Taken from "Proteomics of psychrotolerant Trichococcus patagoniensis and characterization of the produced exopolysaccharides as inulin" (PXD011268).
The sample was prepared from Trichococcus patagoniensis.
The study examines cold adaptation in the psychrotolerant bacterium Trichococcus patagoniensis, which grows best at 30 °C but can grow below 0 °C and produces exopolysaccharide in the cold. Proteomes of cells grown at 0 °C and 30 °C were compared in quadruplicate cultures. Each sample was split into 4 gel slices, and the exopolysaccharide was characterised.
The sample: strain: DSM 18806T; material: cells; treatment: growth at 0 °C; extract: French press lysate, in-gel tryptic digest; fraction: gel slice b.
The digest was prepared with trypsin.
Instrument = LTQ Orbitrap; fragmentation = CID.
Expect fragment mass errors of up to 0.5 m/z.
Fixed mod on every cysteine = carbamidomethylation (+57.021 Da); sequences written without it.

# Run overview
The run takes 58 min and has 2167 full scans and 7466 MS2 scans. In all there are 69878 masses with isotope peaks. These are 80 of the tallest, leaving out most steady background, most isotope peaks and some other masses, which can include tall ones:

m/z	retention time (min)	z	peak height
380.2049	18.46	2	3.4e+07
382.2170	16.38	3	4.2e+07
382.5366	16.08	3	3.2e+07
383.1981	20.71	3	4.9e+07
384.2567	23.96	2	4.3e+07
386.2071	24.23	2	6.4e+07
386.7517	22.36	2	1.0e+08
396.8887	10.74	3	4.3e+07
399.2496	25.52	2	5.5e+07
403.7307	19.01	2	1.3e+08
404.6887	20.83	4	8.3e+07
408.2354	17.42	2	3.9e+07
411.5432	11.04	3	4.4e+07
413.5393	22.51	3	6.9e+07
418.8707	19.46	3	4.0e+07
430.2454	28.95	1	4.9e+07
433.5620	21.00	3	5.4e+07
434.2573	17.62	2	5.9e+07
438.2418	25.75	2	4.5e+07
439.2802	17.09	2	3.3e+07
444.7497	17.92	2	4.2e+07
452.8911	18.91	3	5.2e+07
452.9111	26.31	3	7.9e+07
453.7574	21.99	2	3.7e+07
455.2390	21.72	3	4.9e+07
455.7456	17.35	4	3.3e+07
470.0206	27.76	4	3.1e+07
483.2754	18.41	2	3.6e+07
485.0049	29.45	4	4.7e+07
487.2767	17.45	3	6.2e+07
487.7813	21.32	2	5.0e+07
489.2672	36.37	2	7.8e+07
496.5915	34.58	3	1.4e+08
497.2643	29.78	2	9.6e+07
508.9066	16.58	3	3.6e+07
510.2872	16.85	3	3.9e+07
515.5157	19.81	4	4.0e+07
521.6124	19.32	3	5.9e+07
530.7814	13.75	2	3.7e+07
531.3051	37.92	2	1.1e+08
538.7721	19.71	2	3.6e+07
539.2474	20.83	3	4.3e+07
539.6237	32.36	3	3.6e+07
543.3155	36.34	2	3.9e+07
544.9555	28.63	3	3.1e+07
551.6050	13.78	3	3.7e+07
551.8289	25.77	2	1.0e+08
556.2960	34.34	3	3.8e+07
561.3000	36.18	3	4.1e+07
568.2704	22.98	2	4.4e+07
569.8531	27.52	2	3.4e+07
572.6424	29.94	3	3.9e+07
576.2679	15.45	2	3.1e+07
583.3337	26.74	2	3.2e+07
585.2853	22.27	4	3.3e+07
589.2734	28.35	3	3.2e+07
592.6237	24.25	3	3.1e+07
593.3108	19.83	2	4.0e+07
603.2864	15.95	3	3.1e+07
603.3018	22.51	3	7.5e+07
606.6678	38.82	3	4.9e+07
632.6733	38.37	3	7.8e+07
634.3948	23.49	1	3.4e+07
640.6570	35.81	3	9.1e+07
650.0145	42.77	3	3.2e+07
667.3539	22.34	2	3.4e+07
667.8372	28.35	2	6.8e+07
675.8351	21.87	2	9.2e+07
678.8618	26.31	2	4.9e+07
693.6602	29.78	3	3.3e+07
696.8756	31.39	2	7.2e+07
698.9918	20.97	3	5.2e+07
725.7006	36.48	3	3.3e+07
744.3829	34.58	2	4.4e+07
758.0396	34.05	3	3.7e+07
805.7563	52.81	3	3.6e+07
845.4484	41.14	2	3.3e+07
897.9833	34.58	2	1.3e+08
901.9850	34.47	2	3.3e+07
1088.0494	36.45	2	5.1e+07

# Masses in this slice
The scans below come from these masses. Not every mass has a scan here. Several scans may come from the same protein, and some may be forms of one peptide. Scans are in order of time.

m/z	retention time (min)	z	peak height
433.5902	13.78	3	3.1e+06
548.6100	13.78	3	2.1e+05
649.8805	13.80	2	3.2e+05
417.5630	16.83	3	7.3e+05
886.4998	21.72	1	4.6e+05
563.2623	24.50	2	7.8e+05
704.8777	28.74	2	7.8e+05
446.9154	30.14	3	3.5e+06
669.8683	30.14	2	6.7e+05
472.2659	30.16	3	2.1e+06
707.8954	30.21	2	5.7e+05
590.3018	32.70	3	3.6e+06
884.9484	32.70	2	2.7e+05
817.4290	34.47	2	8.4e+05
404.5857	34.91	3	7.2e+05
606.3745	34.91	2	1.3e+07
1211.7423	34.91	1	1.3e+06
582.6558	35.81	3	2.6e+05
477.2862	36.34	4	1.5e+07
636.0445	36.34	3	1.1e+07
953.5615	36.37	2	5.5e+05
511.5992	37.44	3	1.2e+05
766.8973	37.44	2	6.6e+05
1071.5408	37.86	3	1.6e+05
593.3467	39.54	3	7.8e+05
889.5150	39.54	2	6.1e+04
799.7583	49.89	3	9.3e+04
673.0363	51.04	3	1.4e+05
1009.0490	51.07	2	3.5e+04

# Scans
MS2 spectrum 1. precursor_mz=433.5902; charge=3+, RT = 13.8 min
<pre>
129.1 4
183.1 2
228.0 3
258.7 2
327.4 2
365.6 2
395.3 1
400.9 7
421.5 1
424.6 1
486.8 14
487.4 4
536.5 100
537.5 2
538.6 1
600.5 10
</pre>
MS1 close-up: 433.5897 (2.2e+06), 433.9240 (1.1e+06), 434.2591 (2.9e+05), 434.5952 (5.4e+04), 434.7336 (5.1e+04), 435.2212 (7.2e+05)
Annotated peaks: 258.7: y4++, 486.8: y8++, 536.5: y9++, 600.5: y10++, 400.9: y10+++, 228.0: b2
Proposed sequence: VKVIEVDRQGR
Confidence in the match: near certain, 99%
Also possible: none

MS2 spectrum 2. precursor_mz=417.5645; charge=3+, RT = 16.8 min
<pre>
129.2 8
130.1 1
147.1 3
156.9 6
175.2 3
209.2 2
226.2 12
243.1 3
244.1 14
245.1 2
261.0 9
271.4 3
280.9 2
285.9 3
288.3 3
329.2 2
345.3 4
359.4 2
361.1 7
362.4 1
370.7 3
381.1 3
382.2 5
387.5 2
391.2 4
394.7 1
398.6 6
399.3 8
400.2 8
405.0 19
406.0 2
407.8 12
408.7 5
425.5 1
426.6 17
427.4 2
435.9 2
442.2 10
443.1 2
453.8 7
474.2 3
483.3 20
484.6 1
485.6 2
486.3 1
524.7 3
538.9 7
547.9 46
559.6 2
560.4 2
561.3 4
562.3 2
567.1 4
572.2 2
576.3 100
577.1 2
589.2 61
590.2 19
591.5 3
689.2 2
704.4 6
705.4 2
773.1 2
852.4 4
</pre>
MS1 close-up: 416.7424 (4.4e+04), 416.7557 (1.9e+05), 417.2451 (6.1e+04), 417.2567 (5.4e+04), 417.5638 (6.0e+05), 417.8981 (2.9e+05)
Annotated peaks: 175.2: y1, 345.3: y6++, 852.4: y7, 426.6: y7++, 483.3: y8++, 547.9: y9++, 576.3: y10++, 399.3: b4, 129.2: a2
Proposed sequence: VGEIYEGTVKR
Confidence in the match: near certain, 99%
Also possible: none

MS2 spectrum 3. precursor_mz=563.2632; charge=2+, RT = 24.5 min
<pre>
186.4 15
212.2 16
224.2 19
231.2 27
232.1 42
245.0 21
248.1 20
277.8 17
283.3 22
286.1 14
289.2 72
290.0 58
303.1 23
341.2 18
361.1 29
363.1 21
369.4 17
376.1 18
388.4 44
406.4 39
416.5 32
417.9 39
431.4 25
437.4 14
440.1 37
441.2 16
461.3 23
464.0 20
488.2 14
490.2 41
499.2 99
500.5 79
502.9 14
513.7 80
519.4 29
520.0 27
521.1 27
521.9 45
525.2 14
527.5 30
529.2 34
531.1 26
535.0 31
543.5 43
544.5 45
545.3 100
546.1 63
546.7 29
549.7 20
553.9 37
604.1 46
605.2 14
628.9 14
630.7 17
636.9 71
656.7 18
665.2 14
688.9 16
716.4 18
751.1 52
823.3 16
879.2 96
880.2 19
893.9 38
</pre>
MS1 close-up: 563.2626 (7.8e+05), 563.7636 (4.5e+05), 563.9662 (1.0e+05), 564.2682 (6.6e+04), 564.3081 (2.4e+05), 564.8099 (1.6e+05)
Annotated peaks: 232.1: y2, 303.1: y3, 245.0: y4++, 604.1: y5, 751.1: y6, 376.1: y6++, 879.2: y7, 440.1: y7++, 513.7: y8++, 521.9: b4, 636.9: b5, 823.3: b6, 553.9: prec-H2O++, 605.2: y5 iso1, 880.2: y7 iso1
Proposed sequence: VFQM[Oxidation]DWAGR
Confidence in the match: near certain, 99%
Also possible: none

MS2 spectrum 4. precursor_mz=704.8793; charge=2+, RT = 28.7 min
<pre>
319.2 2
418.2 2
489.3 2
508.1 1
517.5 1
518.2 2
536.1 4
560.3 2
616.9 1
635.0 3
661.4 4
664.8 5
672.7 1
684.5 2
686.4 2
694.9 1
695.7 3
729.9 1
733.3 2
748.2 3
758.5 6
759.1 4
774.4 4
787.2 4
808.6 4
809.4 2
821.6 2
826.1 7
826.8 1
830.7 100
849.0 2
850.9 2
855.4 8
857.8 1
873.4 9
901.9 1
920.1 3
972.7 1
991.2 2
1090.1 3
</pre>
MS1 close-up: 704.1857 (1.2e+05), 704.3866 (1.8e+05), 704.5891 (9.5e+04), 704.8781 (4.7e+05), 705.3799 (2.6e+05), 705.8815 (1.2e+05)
Annotated peaks: 489.3: y5, 774.4: y8, 873.4: y9, 536.1: b5, 635.0: b6, 748.2: b7, 920.1: b9, 991.2: b10, 855.4: y9-H2O, 695.7: prec-H2O++
Proposed sequence: YGDTVVLTAAVGSR
Confidence in the match: near certain, 99%
Also possible: none

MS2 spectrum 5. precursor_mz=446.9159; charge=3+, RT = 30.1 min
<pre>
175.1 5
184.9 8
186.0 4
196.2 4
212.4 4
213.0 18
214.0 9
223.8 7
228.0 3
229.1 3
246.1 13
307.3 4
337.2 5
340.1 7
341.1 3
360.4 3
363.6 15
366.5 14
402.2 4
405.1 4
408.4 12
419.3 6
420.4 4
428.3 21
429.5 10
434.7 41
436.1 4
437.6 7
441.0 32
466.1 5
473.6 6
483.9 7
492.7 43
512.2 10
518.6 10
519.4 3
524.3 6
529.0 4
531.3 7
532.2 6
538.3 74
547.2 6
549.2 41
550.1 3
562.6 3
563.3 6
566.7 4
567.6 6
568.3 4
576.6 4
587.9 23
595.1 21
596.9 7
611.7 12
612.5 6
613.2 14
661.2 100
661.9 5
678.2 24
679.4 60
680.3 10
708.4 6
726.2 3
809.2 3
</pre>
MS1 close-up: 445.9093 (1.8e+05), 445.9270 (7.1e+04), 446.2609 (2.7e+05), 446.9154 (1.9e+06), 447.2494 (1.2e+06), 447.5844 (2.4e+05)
Annotated peaks: 246.1: y2, 512.2: y4, 428.3: y7++, 492.7: y8++, 549.2: y9++, 366.5: y9+++, 547.2: b9++, 538.3: b9-H2O++, 587.9: b10-H2O++, 363.6: y6++ or b6++, 613.2: y5 or b5, 441.0: prec-H2O+++
Proposed sequence: QIIEELTHEVK
Confidence in the match: near certain, 99%
Also possible: none

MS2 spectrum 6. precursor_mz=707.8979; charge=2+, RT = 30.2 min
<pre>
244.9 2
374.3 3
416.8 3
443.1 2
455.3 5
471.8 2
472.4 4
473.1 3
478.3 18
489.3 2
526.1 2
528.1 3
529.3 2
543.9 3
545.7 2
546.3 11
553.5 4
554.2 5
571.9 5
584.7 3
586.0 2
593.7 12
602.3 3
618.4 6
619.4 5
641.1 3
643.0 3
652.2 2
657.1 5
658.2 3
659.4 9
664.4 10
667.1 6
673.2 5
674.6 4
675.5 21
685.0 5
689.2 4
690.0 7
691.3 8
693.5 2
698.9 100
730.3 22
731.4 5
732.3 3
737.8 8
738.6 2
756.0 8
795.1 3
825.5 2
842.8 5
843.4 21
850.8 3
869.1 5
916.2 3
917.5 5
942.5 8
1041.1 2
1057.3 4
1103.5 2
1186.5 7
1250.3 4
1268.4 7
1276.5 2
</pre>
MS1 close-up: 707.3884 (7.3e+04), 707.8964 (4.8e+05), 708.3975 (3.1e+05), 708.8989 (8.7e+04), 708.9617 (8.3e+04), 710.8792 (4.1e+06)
Annotated peaks: 489.3: y4, 546.3: y5, 659.4: y6, 730.3: y7, 843.4: y8, 942.5: y9, 1057.3: y10, 1186.5: y11, 593.7: y11++, 473.1: b4, 685.0: b6, 756.0: b7, 528.1: y5-H2O, 641.1: y6-H2O, 554.2: b5-H2O, 667.1: b6-H2O, 1250.3: b12-H2O, 698.9: prec-H2O++, 731.4: y7 iso1
Proposed sequence: EVEDVLAIGDKVK
Confidence in the match: near certain, 99%
Also possible: none

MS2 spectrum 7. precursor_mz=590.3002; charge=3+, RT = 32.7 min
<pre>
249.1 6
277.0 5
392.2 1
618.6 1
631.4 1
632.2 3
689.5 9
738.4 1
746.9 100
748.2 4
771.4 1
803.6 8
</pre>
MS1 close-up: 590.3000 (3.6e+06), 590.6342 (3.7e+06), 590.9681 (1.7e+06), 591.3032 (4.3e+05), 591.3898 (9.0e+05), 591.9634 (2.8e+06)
Annotated peaks: 632.2: y11++, 689.5: y12++, 746.9: y13++, 803.6: y14++, 277.0: b2, 392.2: b3, 748.2: b13++, 249.1: a2
Proposed sequence: YLDDANFAQISKEVR
Confidence in the match: very likely, 90%
Also possible: none

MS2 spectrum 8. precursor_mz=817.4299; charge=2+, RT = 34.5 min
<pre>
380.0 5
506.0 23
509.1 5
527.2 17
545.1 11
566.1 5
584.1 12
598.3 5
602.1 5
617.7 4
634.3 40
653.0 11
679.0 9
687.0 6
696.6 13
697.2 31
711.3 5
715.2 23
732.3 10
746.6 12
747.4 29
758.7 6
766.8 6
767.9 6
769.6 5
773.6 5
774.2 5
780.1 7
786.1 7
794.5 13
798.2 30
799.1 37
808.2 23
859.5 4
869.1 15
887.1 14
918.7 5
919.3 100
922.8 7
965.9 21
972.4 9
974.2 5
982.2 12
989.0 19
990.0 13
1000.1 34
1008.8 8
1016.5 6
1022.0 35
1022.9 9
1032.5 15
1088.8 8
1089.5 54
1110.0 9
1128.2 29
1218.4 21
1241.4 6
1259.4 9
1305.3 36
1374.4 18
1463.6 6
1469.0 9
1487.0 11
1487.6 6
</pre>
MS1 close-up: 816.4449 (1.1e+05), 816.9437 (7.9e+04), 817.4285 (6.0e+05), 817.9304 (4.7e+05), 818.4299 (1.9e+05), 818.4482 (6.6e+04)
Annotated peaks: 506.0: y4, 634.3: y5, 919.3: y8, 1032.5: y9, 1089.5: y10, 1218.4: y11, 1305.3: y12, 1463.6: y14, 732.3: y14++, 545.1: b6, 602.1: b7, 715.2: b8, 887.1: b10, 1000.1: b11, 1128.2: b12, 1259.4: b13, 1374.4: b14, 1487.6: b15, 758.7: y15-H2O++, 527.2: b6-H2O, 584.1: b7-H2O, 697.2: b8-H2O, 798.2: b9-H2O, 869.1: b10-H2O, 982.2: b11-H2O, 1241.4: b13-H2O, 808.2: prec-H2O++
Proposed sequence: VAGTSEGITALQMDIK
Confidence in the match: near certain, 99%
Also possible: none

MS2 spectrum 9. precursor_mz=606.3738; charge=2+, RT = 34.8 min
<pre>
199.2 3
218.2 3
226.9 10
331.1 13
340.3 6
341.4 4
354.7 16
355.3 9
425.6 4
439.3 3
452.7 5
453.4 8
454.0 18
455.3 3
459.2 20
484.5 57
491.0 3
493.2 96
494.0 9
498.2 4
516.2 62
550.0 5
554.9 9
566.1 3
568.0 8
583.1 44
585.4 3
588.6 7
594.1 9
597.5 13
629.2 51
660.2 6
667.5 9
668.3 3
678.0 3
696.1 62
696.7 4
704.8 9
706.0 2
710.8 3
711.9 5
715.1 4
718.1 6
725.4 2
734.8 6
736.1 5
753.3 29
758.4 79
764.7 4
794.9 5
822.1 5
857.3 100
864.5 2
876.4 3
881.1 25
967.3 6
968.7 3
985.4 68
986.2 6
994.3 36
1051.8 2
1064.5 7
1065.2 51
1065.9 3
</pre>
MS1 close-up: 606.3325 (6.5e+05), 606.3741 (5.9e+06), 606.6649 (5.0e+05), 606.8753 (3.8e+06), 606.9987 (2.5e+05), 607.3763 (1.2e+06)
Annotated peaks: 331.1: y3, 459.2: y4, 516.2: y5, 629.2: y6, 758.4: y7, 857.3: y8, 985.4: y9, 493.2: y9++, 226.9: b2, 355.3: b3, 454.0: b4, 583.1: b5, 696.1: b6, 753.3: b7, 881.1: b8, 994.3: b9, 1065.2: b10, 967.3: y9-H2O, 566.1: b5-NH3, 597.5: prec-H2O++
Proposed sequence: LLQVEIGQLAK
Confidence in the match: near certain, 99%
Also possible: none

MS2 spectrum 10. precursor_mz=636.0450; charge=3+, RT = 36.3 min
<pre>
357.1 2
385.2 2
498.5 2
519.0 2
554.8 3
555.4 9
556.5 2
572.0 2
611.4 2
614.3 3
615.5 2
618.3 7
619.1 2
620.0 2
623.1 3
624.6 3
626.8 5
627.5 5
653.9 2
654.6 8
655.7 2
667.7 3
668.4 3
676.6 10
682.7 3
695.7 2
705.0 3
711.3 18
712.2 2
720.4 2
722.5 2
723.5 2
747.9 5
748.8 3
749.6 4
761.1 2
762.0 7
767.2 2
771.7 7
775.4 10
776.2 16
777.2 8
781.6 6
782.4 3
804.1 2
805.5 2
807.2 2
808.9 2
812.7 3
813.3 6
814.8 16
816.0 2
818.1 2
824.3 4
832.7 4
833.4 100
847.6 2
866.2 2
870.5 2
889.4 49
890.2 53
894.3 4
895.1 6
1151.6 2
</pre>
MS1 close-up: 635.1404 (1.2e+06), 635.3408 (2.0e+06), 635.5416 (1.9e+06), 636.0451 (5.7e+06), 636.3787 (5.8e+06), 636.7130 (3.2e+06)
Annotated peaks: 555.4: y5, 711.3: y13++, 775.4: y14++, 833.4: y15++, 889.4: y16++, 357.1: b3, 676.6: b12++, 705.0: b13++, 818.1: b15++, 556.5: y5 iso1
Proposed sequence: KIDEIRPLASEVGLLPR
Confidence in the match: near certain, 99%
Also possible: none

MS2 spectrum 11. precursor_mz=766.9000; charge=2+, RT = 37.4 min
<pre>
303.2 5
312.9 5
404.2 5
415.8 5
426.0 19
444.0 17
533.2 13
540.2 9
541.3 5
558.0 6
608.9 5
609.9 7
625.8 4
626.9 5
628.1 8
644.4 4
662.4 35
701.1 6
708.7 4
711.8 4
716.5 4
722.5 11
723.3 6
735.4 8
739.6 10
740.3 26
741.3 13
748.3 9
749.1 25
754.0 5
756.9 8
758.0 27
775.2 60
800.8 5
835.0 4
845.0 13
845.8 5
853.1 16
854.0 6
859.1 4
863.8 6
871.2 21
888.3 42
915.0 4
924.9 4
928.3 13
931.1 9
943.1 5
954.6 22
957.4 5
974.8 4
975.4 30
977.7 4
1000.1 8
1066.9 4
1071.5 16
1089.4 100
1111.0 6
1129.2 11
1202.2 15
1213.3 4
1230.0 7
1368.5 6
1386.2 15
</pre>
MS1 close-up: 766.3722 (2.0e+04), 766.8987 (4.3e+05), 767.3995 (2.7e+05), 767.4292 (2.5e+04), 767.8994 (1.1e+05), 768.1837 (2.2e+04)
Annotated peaks: 404.2: y4, 533.2: y5, 662.4: y6, 775.2: y7, 888.3: y8, 975.4: y9, 1089.4: y10, 1202.2: y11, 444.0: b5, 558.0: b6, 871.2: b9, 1000.1: b10, 1129.2: b11, 957.4: y9-H2O, 312.9: b4-H2O, 426.0: b5-H2O, 540.2: b6-H2O, 628.1: b7-NH3, 740.3: b8-H2O, 853.1: b9-H2O, 1213.3: b12-NH3, 1368.5: b14-H2O, 741.3: b8-H2O iso1, 854.0: b9-H2O iso1
Proposed sequence: GGDTINSIIEETGVK
Confidence in the match: near certain, 99%
Also possible: none

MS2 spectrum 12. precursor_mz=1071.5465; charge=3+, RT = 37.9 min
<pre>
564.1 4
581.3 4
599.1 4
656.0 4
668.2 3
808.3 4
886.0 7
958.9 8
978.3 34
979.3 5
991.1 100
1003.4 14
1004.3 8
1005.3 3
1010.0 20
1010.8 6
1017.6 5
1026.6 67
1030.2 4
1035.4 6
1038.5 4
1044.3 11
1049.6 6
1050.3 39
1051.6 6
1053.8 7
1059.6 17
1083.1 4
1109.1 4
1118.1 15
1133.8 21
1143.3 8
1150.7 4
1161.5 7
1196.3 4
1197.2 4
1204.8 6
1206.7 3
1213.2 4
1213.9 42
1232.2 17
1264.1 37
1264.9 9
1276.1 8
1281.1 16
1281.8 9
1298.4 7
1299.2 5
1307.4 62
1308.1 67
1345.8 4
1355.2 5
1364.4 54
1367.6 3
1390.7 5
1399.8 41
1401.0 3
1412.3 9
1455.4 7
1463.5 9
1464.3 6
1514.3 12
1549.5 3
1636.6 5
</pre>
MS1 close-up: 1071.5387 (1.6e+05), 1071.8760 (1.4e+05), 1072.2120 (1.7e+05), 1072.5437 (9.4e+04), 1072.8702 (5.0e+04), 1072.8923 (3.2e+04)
Annotated peaks: 808.3: y7, 978.3: y9, 1206.7: y11, 886.0: y16++, 991.1: y18++, 1026.6: y19++, 1083.1: y20++, 1133.8: y21++, 1213.9: y22++, 1264.1: y23++, 1308.1: y24++, 1364.4: y25++, 1399.8: y26++, 1463.5: y27++, 1514.3: y28++, 1010.0: y28+++, 1161.5: b11, 1118.1: b21++, 1412.3: b27++, 668.2: b7-H2O, 979.3: y9 iso1
Proposed sequence: GQTQALSTCTLAPLGEHQIIDGLGM[Oxidation]VDSKR
Confidence in the match: near certain, 99%
Also possible: none

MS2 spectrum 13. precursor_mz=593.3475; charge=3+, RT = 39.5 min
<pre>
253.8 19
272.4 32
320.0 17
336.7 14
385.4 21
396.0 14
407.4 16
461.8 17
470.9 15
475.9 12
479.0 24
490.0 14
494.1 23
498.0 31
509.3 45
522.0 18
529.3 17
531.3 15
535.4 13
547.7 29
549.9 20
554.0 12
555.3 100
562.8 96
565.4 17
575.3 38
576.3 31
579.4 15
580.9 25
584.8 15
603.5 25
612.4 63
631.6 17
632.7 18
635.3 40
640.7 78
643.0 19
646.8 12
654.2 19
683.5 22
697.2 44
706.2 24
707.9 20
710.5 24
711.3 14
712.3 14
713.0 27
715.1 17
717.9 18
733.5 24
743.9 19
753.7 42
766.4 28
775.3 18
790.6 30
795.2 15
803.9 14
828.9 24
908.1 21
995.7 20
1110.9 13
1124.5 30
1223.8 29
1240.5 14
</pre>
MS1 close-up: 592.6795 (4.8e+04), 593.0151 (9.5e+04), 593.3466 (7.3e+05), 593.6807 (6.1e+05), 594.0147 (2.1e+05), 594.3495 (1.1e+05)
Compared with scan 10, this peptide measures about 128.09 Da lighter. Shared peaks include that scan's y5 and y14++. Moved by the same mass, divided by the ion's charge: scan 10's b12++ to 612.4 (b11++ here), b13++ to 640.7 (b12++ here), b15++ to 753.7 (b14++ here).
Annotated peaks: 272.4: y2, 385.4: y3, 555.3: y5, 775.3: y14++, 995.7: b9, 1124.5: b10, 562.8: b10++, 612.4: b11++, 640.7: b12++, 697.2: b13++, 753.7: b14++, 554.0: b10-H2O++, 603.5: b11-H2O++, 498.0: b9++ or y4, 654.2: y6 or y12++, 766.4: y7-NH3 or y14-H2O++
Proposed sequence: IDEIRPLASEVGLLPR
Confidence in the match: near certain, 99%
Also possible: none

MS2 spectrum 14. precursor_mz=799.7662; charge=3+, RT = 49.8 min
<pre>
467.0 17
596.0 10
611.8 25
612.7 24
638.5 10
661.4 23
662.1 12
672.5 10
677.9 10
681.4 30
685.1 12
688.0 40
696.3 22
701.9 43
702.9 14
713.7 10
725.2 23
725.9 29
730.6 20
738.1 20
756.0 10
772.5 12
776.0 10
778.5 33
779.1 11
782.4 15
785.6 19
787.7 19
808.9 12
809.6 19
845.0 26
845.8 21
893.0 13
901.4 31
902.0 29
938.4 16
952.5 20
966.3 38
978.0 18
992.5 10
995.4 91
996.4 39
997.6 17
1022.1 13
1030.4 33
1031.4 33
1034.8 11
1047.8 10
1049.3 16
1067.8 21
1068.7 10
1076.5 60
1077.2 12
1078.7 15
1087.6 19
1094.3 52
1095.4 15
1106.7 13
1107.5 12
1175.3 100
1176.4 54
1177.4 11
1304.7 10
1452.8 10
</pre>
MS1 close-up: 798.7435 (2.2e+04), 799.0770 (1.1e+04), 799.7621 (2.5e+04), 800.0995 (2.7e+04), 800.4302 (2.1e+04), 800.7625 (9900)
Annotated peaks: 696.3: y6, 938.4: y8, 995.4: y9, 1094.3: y10, 611.8: y11++, 661.4: y12++, 725.9: y13++, 845.0: y15++, 901.4: y16++, 966.3: y17++, 1030.4: y18++, 467.0: b4, 596.0: b5, 1175.3: b10, 701.9: b12++, 730.6: b13++, 1076.5: b9 or b19++, 996.4: y9 iso1, 1095.4: y10 iso1, 1176.4: b10 iso1
Proposed sequence: [Gln->pyro-Glu]-QIIEELTHEVKVGEIYEGTVK
Confidence in the match: near certain, 99%
Also possible: none

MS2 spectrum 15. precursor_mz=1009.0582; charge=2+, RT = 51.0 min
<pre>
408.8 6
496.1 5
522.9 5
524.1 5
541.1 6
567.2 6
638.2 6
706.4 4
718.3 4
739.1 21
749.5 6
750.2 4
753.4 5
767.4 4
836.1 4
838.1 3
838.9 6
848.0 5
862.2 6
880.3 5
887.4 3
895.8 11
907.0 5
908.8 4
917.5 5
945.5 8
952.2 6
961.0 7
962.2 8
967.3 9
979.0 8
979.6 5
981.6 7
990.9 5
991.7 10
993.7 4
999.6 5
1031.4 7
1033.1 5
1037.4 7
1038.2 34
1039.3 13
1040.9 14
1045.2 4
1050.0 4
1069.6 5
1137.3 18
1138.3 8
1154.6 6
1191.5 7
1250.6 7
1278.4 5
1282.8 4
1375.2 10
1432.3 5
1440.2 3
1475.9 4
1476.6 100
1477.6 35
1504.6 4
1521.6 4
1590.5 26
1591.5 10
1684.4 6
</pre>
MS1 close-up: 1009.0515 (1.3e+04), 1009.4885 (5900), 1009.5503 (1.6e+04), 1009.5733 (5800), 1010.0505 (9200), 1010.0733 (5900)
Annotated peaks: 496.1: y4, 567.2: y5, 739.1: y7, 967.3: y9, 1038.2: y10, 1137.3: y11, 1476.6: y14, 1590.5: y15, 895.8: y17++, 541.1: b5, 767.4: b7, 880.3: b8, 979.6: b9, 1278.4: b12, 1521.6: b15, 524.1: b5-NH3, 750.2: b7-NH3, 1504.6: b15-NH3, 1039.3: y10 iso1, 1138.3: y11 iso1, 1477.6: y14 iso1, 1591.5: y15 iso1
Proposed sequence: LLSLNPELVAEVTAAYGEK
Confidence in the match: near certain, 99%
Also possible: none

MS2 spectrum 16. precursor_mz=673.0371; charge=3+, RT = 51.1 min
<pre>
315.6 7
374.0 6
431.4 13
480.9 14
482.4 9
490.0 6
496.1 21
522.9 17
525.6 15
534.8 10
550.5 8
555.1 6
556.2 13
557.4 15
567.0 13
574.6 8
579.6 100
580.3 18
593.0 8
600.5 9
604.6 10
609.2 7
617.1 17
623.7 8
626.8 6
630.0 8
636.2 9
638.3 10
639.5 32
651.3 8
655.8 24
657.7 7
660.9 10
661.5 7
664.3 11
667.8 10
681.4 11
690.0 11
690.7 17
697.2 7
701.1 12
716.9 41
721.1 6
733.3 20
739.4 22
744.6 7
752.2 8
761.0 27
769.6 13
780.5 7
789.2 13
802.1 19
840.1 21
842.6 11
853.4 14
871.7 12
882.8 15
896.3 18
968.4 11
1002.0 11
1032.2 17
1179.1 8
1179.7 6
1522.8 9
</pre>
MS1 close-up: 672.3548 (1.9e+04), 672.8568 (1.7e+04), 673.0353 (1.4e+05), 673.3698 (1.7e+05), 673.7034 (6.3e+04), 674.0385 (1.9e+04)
Annotated peaks: 496.1: y4, 567.0: y5, 896.3: y17++, 490.0: b9++, 525.6: b10++, 1179.7: b11, 639.5: b12++, 871.7: b17++, 721.1: y7-H2O, 716.9: b14-H2O++, 638.3: b6 or y6, 681.4: b13-H2O++ or y13-H2O++, 690.7: y13++ or b13++
Proposed sequence: LLSLNPELVAEVTAAYGEK
Confidence in the match: very likely, 90%
Also possible: none

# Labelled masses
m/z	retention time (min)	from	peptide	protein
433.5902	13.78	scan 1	VKVIEVDRQGR	pnp
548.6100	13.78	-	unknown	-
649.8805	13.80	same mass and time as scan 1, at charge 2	VKVIEVDRQGR	pnp
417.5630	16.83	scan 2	VGEIYEGTVKR	pnp
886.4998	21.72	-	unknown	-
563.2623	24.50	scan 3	VFQM[Oxidation]DWAGR	pnp
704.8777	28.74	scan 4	YGDTVVLTAAVGSR	pnp
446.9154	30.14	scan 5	QIIEELTHEVK	pnp
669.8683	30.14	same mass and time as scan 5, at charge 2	QIIEELTHEVK	pnp
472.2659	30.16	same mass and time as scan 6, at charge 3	EVEDVLAIGDKVK	pnp
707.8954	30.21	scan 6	EVEDVLAIGDKVK	pnp
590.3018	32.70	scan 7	YLDDANFAQISKEVR	pnp
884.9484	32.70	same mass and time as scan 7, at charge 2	YLDDANFAQISKEVR	pnp
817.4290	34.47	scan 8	VAGTSEGITALQMDIK	pnp
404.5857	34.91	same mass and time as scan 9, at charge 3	LLQVEIGQLAK	pnp
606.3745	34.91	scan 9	LLQVEIGQLAK	pnp
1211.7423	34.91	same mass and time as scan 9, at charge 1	LLQVEIGQLAK	pnp
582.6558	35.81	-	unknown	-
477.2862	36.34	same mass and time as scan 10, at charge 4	KIDEIRPLASEVGLLPR	pnp
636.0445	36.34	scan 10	KIDEIRPLASEVGLLPR	pnp
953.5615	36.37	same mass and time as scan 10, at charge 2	KIDEIRPLASEVGLLPR	pnp
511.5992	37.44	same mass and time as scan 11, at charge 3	GGDTINSIIEETGVK	pnp
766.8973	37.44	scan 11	GGDTINSIIEETGVK	pnp
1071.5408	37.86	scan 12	GQTQALSTCTLAPLGEHQIIDGLGM[Oxidation]VDSKR	pnp
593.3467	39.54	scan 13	IDEIRPLASEVGLLPR	pnp
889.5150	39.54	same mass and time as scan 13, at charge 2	IDEIRPLASEVGLLPR	pnp
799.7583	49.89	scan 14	[Gln->pyro-Glu]-QIIEELTHEVKVGEIYEGTVK	pnp
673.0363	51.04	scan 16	LLSLNPELVAEVTAAYGEK	pnp
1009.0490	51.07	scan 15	LLSLNPELVAEVTAAYGEK	pnp

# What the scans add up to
- Scans 1, 2, 3, 4, 5, 6, 7, 8, 9, 10, 11, 12, 13, 14, 15 and 16: 15 peptides of Polyribonucleotide nucleotidyltransferase (pnp, A0A2T5IRH4). These scans cover residues 6-25, 35-48, 234-252, 284-298, 324-340, 350-379, 499-514, 576-590, 614-635 and 665-688 of its 702 residues.